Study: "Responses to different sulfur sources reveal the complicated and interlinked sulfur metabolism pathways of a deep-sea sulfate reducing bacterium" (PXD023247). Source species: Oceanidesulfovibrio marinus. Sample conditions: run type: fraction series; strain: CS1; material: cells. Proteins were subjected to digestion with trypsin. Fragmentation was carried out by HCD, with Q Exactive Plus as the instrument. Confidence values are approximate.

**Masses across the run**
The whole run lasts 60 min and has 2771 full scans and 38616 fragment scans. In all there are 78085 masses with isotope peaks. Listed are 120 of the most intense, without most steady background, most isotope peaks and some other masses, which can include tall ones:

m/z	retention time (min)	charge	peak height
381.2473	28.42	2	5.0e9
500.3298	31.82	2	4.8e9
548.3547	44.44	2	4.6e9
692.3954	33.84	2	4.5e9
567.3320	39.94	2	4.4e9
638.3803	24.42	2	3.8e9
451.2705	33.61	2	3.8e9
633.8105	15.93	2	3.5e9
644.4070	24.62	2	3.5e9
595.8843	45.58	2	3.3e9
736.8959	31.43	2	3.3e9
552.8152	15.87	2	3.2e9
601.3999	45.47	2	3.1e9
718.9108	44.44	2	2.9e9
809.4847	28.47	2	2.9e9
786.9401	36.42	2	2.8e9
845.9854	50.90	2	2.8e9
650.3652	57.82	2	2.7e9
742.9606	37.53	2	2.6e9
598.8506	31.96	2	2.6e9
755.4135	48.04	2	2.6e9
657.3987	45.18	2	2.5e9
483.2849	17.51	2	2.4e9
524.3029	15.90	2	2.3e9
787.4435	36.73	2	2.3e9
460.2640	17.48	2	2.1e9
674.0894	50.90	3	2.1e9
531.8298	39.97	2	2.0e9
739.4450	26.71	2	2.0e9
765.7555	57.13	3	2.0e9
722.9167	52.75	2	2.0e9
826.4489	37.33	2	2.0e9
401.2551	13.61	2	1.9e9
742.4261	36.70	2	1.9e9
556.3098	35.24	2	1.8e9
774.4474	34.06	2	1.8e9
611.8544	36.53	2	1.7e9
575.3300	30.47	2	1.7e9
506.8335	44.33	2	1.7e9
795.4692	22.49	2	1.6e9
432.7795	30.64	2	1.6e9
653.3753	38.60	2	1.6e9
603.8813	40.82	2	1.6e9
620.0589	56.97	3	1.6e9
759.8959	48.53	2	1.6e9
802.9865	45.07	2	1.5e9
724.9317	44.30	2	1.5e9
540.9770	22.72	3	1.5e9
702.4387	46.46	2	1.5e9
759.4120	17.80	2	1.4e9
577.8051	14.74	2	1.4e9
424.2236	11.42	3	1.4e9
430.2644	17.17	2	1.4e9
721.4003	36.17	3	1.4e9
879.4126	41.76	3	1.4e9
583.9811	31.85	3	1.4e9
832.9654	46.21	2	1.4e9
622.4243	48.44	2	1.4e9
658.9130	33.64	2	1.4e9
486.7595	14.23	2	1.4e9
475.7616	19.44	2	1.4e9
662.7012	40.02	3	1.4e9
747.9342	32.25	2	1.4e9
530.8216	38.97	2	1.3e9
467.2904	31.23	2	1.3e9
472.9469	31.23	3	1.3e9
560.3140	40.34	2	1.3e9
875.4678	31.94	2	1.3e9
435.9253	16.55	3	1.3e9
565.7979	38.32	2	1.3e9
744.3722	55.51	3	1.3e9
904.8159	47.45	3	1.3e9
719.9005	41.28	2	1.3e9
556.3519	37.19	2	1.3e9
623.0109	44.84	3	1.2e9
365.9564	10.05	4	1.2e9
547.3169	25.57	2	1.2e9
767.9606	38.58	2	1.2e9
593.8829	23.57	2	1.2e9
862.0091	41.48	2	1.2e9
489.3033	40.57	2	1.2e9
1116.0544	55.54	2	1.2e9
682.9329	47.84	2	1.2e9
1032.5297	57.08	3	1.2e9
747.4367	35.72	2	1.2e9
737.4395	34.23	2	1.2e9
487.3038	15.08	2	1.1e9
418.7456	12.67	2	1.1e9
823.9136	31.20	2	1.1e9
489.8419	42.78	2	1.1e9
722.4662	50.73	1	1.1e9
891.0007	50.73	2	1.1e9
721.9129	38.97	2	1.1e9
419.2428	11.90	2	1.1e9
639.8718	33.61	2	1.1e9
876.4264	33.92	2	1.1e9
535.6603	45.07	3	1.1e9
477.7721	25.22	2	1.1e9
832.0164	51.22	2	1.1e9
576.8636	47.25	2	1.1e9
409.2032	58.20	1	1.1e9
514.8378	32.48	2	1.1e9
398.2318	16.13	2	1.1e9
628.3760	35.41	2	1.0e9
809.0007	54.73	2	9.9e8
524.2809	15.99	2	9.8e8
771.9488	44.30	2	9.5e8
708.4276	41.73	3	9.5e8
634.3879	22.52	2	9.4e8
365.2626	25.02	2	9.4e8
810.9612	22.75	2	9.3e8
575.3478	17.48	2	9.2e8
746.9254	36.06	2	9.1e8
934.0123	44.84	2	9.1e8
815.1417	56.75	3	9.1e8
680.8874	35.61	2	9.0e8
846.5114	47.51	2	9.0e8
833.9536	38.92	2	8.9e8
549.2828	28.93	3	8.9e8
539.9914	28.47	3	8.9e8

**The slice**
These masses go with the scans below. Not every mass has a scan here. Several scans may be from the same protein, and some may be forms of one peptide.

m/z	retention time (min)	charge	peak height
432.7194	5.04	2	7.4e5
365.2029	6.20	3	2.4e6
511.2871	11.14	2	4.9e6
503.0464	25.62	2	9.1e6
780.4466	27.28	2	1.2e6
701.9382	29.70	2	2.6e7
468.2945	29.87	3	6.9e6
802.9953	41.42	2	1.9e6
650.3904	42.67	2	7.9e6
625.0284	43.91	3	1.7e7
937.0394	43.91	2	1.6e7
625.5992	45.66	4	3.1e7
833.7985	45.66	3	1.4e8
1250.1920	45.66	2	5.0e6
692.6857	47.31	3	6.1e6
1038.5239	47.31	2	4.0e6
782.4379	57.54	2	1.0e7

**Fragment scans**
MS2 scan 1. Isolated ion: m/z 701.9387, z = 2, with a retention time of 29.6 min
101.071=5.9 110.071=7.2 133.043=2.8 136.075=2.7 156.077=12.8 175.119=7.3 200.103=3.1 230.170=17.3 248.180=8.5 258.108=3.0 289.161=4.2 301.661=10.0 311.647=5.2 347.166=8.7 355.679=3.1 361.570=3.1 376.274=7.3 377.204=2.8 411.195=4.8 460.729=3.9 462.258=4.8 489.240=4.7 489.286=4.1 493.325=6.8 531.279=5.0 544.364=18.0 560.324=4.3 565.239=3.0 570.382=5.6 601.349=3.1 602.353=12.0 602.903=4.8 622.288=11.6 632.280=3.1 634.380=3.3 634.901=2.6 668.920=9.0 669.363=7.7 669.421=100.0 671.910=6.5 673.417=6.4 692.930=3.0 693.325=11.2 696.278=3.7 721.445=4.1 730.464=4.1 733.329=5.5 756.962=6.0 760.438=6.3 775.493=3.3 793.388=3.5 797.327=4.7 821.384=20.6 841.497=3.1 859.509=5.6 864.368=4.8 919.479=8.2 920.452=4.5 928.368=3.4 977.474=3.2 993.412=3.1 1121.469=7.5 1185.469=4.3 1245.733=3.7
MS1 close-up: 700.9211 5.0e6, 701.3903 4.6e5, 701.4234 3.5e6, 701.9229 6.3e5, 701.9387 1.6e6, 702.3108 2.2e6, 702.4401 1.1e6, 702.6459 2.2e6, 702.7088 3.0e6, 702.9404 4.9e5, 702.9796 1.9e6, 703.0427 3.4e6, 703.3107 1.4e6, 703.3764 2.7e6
Fragment matches:
- 376.274: y(1) +K(+229.16)
- 544.364: y(3) +PA
- 730.464: y(5) +SV
- 489.286: b(3) +(+229.16)-GTT
- 560.324: b(4) +A
- 760.438: b(6) +LS
- 859.509: b(7) +V
- 841.497: b(7)-H2O
- 692.930: p-H2O^2
- 230.170: tag ion
Top candidate: (+229.16)-GTTALSVPAK(+229.16) (high)

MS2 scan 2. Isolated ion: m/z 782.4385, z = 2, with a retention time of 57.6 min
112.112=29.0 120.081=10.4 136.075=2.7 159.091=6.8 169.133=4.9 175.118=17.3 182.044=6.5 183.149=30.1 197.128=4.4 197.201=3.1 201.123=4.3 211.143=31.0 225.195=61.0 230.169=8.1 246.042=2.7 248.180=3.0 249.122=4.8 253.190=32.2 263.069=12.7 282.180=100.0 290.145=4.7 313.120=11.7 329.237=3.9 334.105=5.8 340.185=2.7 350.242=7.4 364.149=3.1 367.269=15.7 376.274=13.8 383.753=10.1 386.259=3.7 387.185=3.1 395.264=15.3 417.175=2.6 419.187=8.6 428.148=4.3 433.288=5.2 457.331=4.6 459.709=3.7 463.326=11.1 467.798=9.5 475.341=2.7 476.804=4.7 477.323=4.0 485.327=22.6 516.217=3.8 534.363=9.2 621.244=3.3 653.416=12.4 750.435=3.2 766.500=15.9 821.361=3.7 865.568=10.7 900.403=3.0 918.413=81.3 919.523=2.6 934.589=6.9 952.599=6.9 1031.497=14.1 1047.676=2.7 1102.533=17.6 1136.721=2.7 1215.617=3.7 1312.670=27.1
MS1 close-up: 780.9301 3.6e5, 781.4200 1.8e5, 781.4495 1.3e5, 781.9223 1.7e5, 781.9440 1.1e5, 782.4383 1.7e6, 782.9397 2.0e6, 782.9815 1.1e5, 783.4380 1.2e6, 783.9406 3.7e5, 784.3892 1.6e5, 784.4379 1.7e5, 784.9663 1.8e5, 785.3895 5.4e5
Fragment matches:
- 313.120: y(2) +M(+15.99)F
- 428.148: y(3) +D
- 329.237: b(1) +(+229.16)-V
- 386.259: b(2) +G
- 485.327: b(3) +V
- 653.416: b(5) +PA
- 766.500: b(6) +L
- 865.568: b(7) +V
- 952.599: b(8) +S
- 1136.721: b(10) +LA
- 249.122: y(2)-CH4SO
- 364.149: y(3)-CH4SO
- 934.589: b(8)-H2O
- 1047.676: b(9)-H2O
- 457.331: a(3)
- 750.435: p-CH4SO^2
- 120.081: immonium F
- 230.169: tag ion
Top candidate: (+229.16)-VGVPALVSLADM(+15.99)F (very high)

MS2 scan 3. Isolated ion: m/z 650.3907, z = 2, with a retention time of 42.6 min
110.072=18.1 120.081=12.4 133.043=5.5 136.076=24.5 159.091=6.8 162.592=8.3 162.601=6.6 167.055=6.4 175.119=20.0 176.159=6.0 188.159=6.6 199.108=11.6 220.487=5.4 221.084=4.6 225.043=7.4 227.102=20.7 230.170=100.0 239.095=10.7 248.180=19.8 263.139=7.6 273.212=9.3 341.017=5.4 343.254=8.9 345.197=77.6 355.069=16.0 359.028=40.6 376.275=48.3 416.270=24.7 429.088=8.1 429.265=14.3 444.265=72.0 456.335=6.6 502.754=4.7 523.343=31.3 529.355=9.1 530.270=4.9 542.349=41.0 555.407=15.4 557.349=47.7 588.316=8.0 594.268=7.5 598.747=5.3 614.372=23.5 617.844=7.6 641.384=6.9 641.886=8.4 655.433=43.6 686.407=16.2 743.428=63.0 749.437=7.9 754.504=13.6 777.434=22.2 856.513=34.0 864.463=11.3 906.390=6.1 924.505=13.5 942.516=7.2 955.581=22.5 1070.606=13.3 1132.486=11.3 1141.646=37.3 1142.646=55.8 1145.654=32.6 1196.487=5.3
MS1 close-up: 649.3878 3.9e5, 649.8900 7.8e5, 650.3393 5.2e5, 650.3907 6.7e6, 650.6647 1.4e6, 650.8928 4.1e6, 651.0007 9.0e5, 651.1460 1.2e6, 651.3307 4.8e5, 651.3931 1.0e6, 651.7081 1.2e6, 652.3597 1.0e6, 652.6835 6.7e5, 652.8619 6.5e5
Fragment matches:
- 376.275: y(1) +K(+229.16)
- 523.343: y(2) +F
- 686.407: y(3) +Y
- 743.428: y(4) +G
- 856.513: y(5) +I
- 955.581: y(6) +V
- 345.197: b(1) +(+229.16)-D
- 444.265: b(2) +V
- 557.349: b(3) +I
- 614.372: b(4) +G
- 777.434: b(5) +Y
- 924.505: b(6) +F
- 416.270: a(2)
- 529.355: a(3)
- 749.437: a(5)
- 641.384: p-H2O^2
- 120.081: immonium F
- 136.076: immonium Y
- 230.170: tag ion
- 641.886: p-H2O^2 iso1
Top candidate: (+229.16)-DVIGYFK(+229.16) (very high)

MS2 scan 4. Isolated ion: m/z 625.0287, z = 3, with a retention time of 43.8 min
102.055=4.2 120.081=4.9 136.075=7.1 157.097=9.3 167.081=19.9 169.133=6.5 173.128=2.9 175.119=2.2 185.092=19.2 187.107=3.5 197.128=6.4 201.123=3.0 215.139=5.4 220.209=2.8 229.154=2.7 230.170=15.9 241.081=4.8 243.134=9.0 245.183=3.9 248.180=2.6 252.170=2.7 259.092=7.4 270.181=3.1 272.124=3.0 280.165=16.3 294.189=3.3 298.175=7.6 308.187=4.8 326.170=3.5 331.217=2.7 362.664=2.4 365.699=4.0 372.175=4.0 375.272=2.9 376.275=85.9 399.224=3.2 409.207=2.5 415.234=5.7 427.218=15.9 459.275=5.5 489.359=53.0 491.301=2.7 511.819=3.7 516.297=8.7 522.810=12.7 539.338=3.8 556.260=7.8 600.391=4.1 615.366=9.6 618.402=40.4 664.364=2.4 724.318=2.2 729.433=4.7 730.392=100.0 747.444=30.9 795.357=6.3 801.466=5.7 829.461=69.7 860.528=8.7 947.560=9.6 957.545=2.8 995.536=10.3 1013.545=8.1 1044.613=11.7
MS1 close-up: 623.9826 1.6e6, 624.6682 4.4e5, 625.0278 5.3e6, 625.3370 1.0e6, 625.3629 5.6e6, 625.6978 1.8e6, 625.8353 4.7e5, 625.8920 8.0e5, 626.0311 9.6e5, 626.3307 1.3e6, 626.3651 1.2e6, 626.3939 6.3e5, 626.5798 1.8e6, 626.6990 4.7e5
Fragment matches:
- 376.275: y(1) +K(+229.16)
- 489.359: y(2) +L
- 245.183: y(2)^2
- 618.402: y(3) +E
- 747.444: y(4) +E
- 860.528: y(5) +L
- 947.560: y(6) +S
- 1044.613: y(7) +P
- 522.810: y(7)^2
- 331.217: b(1) +(+229.16)-T
- 459.275: b(2) +Q
- 516.297: b(3) +G
- 615.366: b(4) +V
- 730.392: b(5) +D
- 829.461: b(6) +V
- 1013.545: b(8) +PS
- 600.391: y(3)-H2O
- 729.433: y(4)-H2O
- 995.536: b(8)-H2O
- 801.466: a(6)
- 157.097: int GV
- 167.081: int PS-H2O
- 169.133: int VP-CO
- 173.128: int SL-CO
- 185.092: int PS
- 197.128: int VP
- 201.123: int SL
- 215.139: int LE-CO
- 241.081: int EE-H2O
- 243.134: int LE
- 259.092: int EE
- 272.124: int GVD
- 280.165: int PSL-H2O
- 298.175: int PSL
- 372.175: int LEE
- 427.218: int PSLE
- 556.260: int PSLEE
- 102.055: immonium E
- 230.170: tag ion
Top candidate: (+229.16)-TQGVDVPSLEELK(+229.16) (very high)

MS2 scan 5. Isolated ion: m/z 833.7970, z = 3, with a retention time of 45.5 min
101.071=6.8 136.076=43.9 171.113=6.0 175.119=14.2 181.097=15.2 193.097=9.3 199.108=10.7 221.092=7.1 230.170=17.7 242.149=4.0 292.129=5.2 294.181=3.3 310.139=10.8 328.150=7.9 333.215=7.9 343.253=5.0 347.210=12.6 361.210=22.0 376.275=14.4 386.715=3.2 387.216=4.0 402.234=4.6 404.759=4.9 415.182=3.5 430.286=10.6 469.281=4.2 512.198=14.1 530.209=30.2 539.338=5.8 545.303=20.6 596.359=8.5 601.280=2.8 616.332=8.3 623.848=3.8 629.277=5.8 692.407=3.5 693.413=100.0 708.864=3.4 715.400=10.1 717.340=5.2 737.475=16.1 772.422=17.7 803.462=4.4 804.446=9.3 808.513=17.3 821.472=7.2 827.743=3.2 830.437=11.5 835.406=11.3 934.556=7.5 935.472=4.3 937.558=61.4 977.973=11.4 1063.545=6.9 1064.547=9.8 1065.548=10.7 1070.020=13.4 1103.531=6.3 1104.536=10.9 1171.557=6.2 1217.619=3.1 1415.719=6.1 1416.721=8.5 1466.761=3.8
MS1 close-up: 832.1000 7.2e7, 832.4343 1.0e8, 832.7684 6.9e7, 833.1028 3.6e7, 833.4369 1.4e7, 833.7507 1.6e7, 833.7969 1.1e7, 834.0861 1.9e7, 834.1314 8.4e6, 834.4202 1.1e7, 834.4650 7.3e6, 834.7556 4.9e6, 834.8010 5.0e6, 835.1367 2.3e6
Fragment matches:
- 376.275: y(1) +K(+229.16)
- 539.338: y(2) +Y
- 596.359: y(3) +G
- 693.413: y(4) +P
- 347.210: y(4)^2
- 821.472: y(5) +Q
- 934.556: y(6) +L
- 343.253: b(1) +(+229.16)-I
- 430.286: b(2) +S
- 737.475: b(5) +PPI
- 808.513: b(6) +A
- 937.558: b(7) +E
- 1466.761: b(12)
- 804.446: y(5)-NH3
- 171.113: int PT-CO
- 181.097: int PT-H2O
- 193.097: int GY-CO
- 199.108: int PT
- 221.092: int GY
- 242.149: int LQ
- 310.139: int EPT-H2O
- 328.150: int EPT
- 415.182: int PTES
- 530.209: int PTESD
- 629.277: int PTESDV
- 101.071: immonium Q
- 136.076: immonium Y
- 230.170: tag ion
Top candidate: (+229.16)-ISPPIAEPTESDVLQPGYK(+229.16) (very high)

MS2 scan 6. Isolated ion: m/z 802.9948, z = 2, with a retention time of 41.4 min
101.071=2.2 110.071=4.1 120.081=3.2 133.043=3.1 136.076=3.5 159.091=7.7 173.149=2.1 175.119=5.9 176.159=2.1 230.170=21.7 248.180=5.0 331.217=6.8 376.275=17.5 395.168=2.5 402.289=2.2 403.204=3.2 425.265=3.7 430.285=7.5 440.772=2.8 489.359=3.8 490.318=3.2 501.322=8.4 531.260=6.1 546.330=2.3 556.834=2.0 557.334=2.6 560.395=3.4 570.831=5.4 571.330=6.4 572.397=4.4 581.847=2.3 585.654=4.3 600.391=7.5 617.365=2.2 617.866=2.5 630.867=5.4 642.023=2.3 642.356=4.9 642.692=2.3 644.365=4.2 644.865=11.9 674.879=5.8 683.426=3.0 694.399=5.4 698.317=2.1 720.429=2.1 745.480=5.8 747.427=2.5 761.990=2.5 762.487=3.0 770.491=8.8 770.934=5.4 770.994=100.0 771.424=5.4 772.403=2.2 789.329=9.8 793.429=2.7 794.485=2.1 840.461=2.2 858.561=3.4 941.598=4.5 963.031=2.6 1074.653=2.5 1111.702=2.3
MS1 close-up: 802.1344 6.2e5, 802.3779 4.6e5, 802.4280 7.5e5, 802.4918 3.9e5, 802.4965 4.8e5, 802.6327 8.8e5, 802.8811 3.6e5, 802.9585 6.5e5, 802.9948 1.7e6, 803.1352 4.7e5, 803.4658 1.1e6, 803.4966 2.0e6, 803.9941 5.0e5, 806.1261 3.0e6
Fragment matches:
- 376.275: y(1) +K(+229.16)
- 489.359: y(2) +L
- 560.395: y(3) +A
- 745.480: y(5) +GQ
- 858.561: y(6) +L
- 331.217: b(1) +(+229.16)-T
- 430.285: b(2) +V
- 501.322: b(3) +A
- 600.391: b(4) +V
- 747.427: b(5) +M(+15.99)
- 941.598: y(7)-CH4SO
- 1111.702: y(9)-CH4SO
- 683.426: b(5)-CH4SO
- 402.289: a(2)
- 572.397: a(4)
- 770.994: p-CH4SO^2
- 794.485: p-NH3^2
- 101.071: immonium Q
- 230.170: tag ion
Top candidate: (+229.16)-TVAVM(+15.99)LGQALK(+229.16) (very high)

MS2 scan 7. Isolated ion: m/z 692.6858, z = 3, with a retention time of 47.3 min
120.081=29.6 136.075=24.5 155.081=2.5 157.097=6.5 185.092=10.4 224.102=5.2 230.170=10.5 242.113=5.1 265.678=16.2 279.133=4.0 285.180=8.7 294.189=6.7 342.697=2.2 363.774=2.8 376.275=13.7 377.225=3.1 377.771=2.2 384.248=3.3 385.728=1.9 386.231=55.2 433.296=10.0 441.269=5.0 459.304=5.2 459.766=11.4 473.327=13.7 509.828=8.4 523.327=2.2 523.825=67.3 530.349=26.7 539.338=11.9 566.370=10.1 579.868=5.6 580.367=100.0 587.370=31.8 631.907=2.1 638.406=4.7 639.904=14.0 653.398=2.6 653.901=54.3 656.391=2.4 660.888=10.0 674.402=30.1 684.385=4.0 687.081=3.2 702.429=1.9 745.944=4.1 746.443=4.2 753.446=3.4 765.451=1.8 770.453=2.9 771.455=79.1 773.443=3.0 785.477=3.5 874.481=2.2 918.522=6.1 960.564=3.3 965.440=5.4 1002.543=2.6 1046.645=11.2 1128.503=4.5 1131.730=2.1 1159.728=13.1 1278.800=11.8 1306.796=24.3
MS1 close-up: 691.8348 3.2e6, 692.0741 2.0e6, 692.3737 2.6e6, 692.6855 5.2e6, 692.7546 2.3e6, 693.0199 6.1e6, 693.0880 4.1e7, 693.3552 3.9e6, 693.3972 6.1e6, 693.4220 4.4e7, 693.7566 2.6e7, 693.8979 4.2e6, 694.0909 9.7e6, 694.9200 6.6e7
Fragment matches:
- 376.275: y(1) +K(+229.16)
- 539.338: y(2) +Y
- 638.406: y(3) +V
- 785.477: y(4) +F
- 965.440: b(7)
- 1128.503: b(8) +Y
- 120.081: immonium F
- 136.075: immonium Y
- 230.170: tag ion
Top candidate: (+229.16)-FEADESGYYFVYK(+229.16) (high)

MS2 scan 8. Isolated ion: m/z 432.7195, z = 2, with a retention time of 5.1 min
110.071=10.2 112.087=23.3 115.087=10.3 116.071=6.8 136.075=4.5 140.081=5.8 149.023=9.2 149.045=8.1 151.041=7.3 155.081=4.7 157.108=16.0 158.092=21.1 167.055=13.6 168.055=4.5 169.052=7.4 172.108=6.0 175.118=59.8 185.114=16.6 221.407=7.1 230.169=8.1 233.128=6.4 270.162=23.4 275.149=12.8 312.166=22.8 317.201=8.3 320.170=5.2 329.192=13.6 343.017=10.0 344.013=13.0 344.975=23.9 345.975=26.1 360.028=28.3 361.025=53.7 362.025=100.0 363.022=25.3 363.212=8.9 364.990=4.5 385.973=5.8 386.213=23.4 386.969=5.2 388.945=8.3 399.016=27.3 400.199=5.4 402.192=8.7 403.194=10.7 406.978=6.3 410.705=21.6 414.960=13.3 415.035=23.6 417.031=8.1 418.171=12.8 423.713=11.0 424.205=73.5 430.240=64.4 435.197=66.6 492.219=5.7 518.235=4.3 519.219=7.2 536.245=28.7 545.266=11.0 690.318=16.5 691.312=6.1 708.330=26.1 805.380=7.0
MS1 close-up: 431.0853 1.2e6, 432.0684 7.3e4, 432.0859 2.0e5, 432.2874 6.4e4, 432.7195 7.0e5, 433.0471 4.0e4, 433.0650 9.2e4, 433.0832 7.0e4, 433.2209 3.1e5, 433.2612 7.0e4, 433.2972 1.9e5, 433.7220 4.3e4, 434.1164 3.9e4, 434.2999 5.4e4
Fragment matches:
- 175.118: y(1) +R
- 329.192: y(3) +PG
- 430.240: y(4) +T
- 545.266: y(5) +D
- 708.330: y(6) +Y
- 320.170: b(2) +RY
- 435.197: b(3) +D
- 536.245: b(4) +T
- 690.318: b(6) +PG
- 157.108: y(1)-H2O
- 158.092: y(1)-NH3
- 312.166: y(3)-NH3
- 418.171: b(3)-NH3
- 518.235: b(4)-H2O
- 519.219: b(4)-NH3
- 423.713: p-H2O^2
- 424.205: p-NH3^2
- 112.087: immonium R-NH3
- 136.075: immonium Y
Top candidate: RYDTPGR (very high)

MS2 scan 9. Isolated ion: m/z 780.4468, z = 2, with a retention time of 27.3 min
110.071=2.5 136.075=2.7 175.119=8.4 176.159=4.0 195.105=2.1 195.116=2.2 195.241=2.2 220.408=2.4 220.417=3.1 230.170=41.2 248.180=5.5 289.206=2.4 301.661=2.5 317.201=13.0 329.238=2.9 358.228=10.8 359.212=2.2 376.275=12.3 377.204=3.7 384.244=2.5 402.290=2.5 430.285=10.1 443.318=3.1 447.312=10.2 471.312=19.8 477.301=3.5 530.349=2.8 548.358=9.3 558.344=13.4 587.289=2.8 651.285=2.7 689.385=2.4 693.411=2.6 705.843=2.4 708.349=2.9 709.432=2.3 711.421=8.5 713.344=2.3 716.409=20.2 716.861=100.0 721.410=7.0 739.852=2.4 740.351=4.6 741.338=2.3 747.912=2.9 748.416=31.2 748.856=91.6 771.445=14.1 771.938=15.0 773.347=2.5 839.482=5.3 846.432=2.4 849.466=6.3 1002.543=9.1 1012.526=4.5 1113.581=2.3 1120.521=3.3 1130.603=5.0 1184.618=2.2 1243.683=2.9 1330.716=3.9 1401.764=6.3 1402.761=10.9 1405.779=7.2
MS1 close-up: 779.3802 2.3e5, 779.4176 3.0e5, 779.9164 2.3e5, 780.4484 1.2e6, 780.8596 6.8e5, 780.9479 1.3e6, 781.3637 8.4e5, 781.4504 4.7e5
Fragment matches:
- 376.275: y(1) +K(+229.16)
- 447.312: y(2) +A
- 548.358: y(3) +T
- 711.421: y(4) +Y
- 839.482: y(5) +Q
- 1002.543: y(6) +Y
- 1130.603: y(7) +Q
- 1243.683: y(8) +L
- 317.201: b(1) +(+229.16)-S
- 430.285: b(2) +L
- 558.344: b(3) +Q
- 721.410: b(4) +Y
- 849.466: b(5) +Q
- 1012.526: b(6) +Y
- 1113.581: b(7) +T
- 1184.618: b(8) +A
- 693.411: y(4)-H2O
- 289.206: a(1)
- 402.290: a(2)
- 530.349: a(3)
- 771.445: p-H2O^2
- 771.938: p-NH3^2
- 136.075: immonium Y
- 230.170: tag ion
Top candidate: (+229.16)-SLQYQYTAK(+229.16) (very high)

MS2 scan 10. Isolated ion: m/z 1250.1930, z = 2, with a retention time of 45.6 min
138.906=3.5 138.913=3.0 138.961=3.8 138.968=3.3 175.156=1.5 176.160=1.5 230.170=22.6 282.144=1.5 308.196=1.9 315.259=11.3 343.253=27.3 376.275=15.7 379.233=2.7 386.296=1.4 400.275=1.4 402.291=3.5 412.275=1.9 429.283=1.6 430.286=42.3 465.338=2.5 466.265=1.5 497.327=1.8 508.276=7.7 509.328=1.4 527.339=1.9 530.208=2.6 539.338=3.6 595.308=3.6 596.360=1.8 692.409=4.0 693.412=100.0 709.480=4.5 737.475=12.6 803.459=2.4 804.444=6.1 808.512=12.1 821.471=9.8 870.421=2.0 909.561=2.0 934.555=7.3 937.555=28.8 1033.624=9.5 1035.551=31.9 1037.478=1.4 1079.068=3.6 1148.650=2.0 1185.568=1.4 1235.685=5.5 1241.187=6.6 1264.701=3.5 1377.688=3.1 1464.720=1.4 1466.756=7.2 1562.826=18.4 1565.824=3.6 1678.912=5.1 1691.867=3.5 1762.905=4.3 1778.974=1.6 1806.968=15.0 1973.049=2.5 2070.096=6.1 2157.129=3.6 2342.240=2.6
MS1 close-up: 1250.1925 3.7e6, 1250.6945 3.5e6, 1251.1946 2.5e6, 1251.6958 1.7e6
Same neutral mass as scan 5, at another charge and at about the same time. Recurring here: that scan's b(7), b(12), y(1), y(2), y(3), y(4), y(5) and y(6).
Fragment matches:
- 376.275: y(1) +K(+229.16)
- 539.338: y(2) +Y
- 596.360: y(3) +G
- 693.412: y(4) +P
- 821.471: y(5) +Q
- 934.555: y(6) +L
- 1033.624: y(7) +V
- 1148.650: y(8) +D
- 1235.685: y(9) +S
- 1562.826: y(12) +PTE
- 1691.867: y(13) +E
- 1762.905: y(14) +A
- 1973.049: y(16) +PI
- 2070.096: y(17) +P
- 1035.551: y(17)^2
- 2157.129: y(18) +S
- 1079.068: y(18)^2
- 343.253: b(1) +(+229.16)-I
- 430.286: b(2) +S
- 527.339: b(3) +P
- 737.475: b(5) +PI
- 808.512: b(6) +A
- 937.555: b(7) +E
- 1264.701: b(10) +PTE
- 1466.756: b(12) +SD
- 1565.824: b(13) +V
- 1678.912: b(14) +L
- 1806.968: b(15) +Q
- 804.444: y(5)-NH3
- 412.275: b(2)-H2O
- 509.328: b(3)-H2O
- 315.259: a(1)
- 402.291: a(2)
- 709.480: a(5)
- 909.561: a(7)
- 1778.974: a(15)
- 1241.187: p-H2O^2
- 282.144: int SPP
- 308.196: int PPI
- 379.233: int PPIA
- 508.276: int PPIAE
- 530.208: int PTESD
- 230.170: tag ion
Top candidate: (+229.16)-ISPPIAEPTESDVLQPGYK(+229.16) (very high)

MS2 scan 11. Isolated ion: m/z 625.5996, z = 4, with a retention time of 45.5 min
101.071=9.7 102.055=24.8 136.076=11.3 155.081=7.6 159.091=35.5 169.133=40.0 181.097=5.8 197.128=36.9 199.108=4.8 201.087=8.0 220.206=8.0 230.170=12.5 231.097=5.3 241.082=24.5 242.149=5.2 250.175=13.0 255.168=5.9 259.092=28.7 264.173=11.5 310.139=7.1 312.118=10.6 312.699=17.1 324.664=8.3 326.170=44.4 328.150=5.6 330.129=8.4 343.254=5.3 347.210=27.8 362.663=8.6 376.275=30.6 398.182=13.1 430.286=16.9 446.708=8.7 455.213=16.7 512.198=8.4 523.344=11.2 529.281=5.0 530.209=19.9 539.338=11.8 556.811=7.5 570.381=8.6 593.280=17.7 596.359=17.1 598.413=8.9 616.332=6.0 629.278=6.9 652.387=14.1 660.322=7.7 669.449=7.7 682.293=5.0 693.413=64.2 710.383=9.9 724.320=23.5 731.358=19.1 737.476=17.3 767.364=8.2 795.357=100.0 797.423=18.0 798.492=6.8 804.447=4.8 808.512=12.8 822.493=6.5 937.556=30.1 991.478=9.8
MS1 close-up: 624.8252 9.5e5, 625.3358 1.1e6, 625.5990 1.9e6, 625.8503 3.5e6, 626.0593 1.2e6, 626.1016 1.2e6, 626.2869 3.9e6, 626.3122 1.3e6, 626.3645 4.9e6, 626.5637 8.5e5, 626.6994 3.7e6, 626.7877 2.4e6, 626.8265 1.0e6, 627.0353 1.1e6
The same neutral mass as scan 5, at another charge and at about the same time. Recurring here: that scan's b(5), b(6), b(7), y(1), y(2), y(3), y(4) and y(4)^2.
Fragment matches:
- 376.275: y(1) +K(+229.16)
- 539.338: y(2) +Y
- 596.359: y(3) +G
- 693.413: y(4) +P
- 347.210: y(4)^2
- 343.254: b(1) +(+229.16)-I
- 430.286: b(2) +S
- 737.476: b(5) +PPI
- 808.512: b(6) +A
- 937.556: b(7) +E
- 804.447: y(5)-NH3
- 310.139: int EPT-H2O
- 328.150: int EPT
- 530.209: int PTESD
- 629.278: int PTESDV
- 101.071: immonium Q
- 102.055: immonium E
- 136.076: immonium Y
- 230.170: tag ion
Top candidate: (+229.16)-ISPPIAEPTESDVLQPGYK(+229.16) (very high)

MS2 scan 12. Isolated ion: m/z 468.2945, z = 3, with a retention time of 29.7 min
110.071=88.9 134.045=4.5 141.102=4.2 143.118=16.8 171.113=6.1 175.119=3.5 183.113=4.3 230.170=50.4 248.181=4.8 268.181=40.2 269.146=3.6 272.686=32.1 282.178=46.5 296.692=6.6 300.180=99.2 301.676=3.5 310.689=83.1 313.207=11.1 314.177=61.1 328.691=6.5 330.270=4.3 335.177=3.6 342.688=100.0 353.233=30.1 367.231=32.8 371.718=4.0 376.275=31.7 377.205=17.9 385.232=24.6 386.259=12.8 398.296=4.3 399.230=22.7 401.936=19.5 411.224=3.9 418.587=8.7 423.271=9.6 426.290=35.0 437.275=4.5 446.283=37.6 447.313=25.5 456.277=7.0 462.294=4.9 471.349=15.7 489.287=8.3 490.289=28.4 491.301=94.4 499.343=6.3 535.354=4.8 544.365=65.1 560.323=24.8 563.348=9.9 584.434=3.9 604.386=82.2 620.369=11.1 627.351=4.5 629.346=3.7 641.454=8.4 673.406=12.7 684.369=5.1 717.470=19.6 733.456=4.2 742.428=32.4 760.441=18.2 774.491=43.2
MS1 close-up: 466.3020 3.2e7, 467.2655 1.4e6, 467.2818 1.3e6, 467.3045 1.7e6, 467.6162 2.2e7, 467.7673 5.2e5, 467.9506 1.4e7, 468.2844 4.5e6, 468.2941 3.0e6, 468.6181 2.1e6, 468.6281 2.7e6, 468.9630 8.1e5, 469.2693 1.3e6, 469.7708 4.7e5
Same neutral mass as scan 1, at another charge and at about the same time. Recurring here: scan 1's b(3), b(4), b(6), y(1) and y(3).
Fragment matches:
- 376.275: y(1) +K(+229.16)
- 447.313: y(2) +A
- 544.365: y(3) +P
- 272.686: y(3)^2
- 489.287: b(3) +(+229.16)-GTT
- 560.323: b(4) +A
- 673.406: b(5) +L
- 760.441: b(6) +S
- 742.428: b(6)-H2O
- 462.294: p-H2O^3
- 230.170: tag ion
Top candidate: (+229.16)-GTTALSVPAK(+229.16) (very high)
Another precursor seems to contribute: (+229.16)-M(+15.99)LHGLLK(+229.16)D (3+, m/z 467.62): y(1) 134.045, b(2) 490.289, y(2) 491.301, y(3) 604.386, b(3) 627.351, b(4) 684.369, y(4) 717.470, y(5) 774.491

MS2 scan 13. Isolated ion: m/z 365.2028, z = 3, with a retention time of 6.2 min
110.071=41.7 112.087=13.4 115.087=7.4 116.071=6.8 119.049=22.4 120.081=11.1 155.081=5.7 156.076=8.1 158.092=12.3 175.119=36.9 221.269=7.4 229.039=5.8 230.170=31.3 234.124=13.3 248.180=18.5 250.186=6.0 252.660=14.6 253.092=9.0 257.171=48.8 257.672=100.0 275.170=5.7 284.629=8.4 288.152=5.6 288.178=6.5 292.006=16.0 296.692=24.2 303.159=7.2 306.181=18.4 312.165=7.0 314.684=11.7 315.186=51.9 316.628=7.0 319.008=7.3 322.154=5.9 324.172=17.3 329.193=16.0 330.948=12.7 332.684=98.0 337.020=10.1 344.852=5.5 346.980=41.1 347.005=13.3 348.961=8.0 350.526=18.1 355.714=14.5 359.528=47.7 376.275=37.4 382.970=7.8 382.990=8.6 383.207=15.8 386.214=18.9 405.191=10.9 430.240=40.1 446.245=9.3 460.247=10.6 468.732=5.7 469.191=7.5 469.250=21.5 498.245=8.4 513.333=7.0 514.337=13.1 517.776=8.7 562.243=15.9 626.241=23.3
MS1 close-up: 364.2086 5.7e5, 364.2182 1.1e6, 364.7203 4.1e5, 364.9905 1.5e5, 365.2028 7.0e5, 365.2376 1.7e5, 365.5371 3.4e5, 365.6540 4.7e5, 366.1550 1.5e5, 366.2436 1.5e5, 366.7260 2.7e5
Compared with scan 8, this peptide measures about 229.16 Da heavier. The peaks in common include scan 8's y(1), y(3) and y(4).
Fragment matches:
- 175.119: y(1) +R
- 329.193: y(3) +PG
- 430.240: y(4) +T
- 275.170: b(2)^2 +(+229.16)-RY
- 332.684: b(3)^2 +D
- 383.207: b(4)^2 +T
- 460.247: b(6)^2 +PG
- 158.092: y(1)-NH3
- 312.165: y(3)-NH3
- 324.172: b(3)-NH3^2
- 359.528: p-NH3^3
- 112.087: immonium R-NH3
- 230.170: tag ion
Top candidate: (+229.16)-RYDTPGR (high)

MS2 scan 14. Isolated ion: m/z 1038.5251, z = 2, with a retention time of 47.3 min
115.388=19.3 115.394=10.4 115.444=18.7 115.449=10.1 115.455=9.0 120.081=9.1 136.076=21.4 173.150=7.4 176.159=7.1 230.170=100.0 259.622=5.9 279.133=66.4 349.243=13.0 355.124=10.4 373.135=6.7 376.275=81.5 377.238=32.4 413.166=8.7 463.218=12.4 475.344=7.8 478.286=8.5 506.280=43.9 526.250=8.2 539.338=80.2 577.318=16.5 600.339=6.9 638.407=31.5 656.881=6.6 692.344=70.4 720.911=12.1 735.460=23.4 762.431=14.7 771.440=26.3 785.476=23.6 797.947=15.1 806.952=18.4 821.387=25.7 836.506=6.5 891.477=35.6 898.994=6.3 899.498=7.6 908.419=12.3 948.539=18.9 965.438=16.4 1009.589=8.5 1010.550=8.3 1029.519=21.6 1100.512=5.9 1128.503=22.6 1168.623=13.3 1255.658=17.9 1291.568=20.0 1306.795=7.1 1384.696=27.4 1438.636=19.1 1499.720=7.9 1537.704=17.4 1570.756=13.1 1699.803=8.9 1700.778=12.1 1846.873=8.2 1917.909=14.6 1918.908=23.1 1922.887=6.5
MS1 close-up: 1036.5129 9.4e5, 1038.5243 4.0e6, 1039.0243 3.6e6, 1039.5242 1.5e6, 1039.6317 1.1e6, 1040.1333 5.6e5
Same neutral mass as scan 7, in a different charge state and at about the same time. Shared peaks include scan 7's b(7), b(8), y(1), y(2), y(3) and y(4).
Fragment matches:
- 376.275: y(1) +K(+229.16)
- 539.338: y(2) +Y
- 638.407: y(3) +V
- 785.476: y(4) +F
- 948.539: y(5) +Y
- 1168.623: y(7) +GY
- 1255.658: y(8) +S
- 1384.696: y(9) +E
- 1499.720: y(10) +D
- 1570.756: y(11) +A
- 1699.803: y(12) +E
- 377.238: b(1) +(+229.16)-F
- 506.280: b(2) +E
- 577.318: b(3) +A
- 692.344: b(4) +D
- 821.387: b(5) +E
- 908.419: b(6) +S
- 965.438: b(7) +G
- 1128.503: b(8) +Y
- 1291.568: b(9) +Y
- 1438.636: b(10) +F
- 1537.704: b(11) +V
- 1700.778: b(12) +Y
- 349.243: a(1)
- 478.286: a(2)
- 1100.512: a(8)
- 1029.519: p-H2O^2
- 120.081: immonium F
- 136.076: immonium Y
- 230.170: tag ion
Top candidate: (+229.16)-FEADESGYYFVYK(+229.16) (very high)

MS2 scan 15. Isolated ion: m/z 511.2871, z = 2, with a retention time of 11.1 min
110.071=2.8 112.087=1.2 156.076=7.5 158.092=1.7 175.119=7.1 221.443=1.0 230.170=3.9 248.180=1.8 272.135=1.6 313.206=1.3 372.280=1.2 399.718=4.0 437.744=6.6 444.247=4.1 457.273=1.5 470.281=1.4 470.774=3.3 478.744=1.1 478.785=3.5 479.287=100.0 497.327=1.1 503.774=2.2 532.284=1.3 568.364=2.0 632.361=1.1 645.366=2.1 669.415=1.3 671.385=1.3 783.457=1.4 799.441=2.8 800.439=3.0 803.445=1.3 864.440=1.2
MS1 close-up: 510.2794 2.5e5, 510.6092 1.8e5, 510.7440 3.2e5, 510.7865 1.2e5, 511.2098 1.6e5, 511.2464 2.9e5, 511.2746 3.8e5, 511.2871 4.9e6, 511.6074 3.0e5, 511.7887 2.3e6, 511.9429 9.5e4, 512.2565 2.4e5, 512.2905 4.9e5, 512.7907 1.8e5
Fragment matches:
- 175.119: y(1) +R
- 532.284: y(5)
- 645.366: y(6) +L
- 632.361: b(4)
- 158.092: y(1)-NH3
- 272.135: y(2)-NH3
- 497.327: b(3)-CH4SO
- 568.364: b(4)-CH4SO
- 669.415: b(5)-CH4SO
- 783.457: b(6)-CH4SO
- 479.287: p-CH4SO^2
- 112.087: immonium R-NH3
- 230.170: tag ion
Top candidate: (+229.16)-M(+15.99)LAATNR (high)

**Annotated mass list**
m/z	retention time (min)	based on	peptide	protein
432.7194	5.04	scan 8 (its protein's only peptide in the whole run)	RYDTPGR	NADH-quinone oxidoreductase subunit C (A0ABX6NKK3) (rests on one peptide)
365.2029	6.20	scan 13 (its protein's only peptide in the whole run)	(+229.16)-RYDTPGR	NADH-quinone oxidoreductase subunit C (A0ABX6NKK3) (rests on one peptide)
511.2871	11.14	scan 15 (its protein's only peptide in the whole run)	(+229.16)-M(+15.99)LAATNR	Two-component system response regulator (A0A6P1ZL05) (rests on one peptide)
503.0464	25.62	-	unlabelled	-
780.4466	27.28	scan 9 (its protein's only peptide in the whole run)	(+229.16)-SLQYQYTAK(+229.16)	NAD-dependent malic enzyme (A0A6P1ZQN8) (rests on one peptide)
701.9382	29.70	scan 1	(+229.16)-GTTALSVPAK(+229.16)	Chemotaxis protein (A0A6P1ZI13)
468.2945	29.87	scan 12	(+229.16)-GTTALSVPAK(+229.16)	Chemotaxis protein (A0A6P1ZI13)
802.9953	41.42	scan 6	(+229.16)-TVAVM(+15.99)LGQALK(+229.16)	Chemotaxis protein (A0A6P1ZI13)
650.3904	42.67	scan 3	(+229.16)-DVIGYFK(+229.16)	fbp
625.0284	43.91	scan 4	(+229.16)-TQGVDVPSLEELK(+229.16)	Uncharacterized protein (A0ABX6NHF0)
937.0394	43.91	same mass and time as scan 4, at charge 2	(+229.16)-TQGVDVPSLEELK(+229.16)	Uncharacterized protein (A0ABX6NHF0)
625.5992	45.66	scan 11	(+229.16)-ISPPIAEPTESDVLQPGYK(+229.16)	fbp
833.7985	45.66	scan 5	(+229.16)-ISPPIAEPTESDVLQPGYK(+229.16)	fbp
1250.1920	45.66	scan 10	(+229.16)-ISPPIAEPTESDVLQPGYK(+229.16)	fbp
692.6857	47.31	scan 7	(+229.16)-FEADESGYYFVYK(+229.16)	Chemotaxis protein (A0A6P1ZI13)
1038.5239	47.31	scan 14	(+229.16)-FEADESGYYFVYK(+229.16)	Chemotaxis protein (A0A6P1ZI13)
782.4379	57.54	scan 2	(+229.16)-VGVPALVSLADM(+15.99)F	Uncharacterized protein (A0ABX6NHF0)

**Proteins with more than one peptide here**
- Scans 1, 6, 7, 12 and 14: 3 peptides of Chemotaxis protein (DQK91_14325, A0A6P1ZI13). These scans cover residues 62-72 and 92-114 of its 604 residues.
- Scans 2 and 4: 2 peptides of Uncharacterized protein (E8L03_14525, A0ABX6NHF0). These scans cover residues 12-24 and 30-42 of its 70 residues.
- Scans 3, 5, 10 and 11: 2 peptides of Fructose-1,6-bisphosphatase class 1 (fbp, A0A6P1ZK35). These scans cover residues 140-158 and 225-231 of its 341 residues.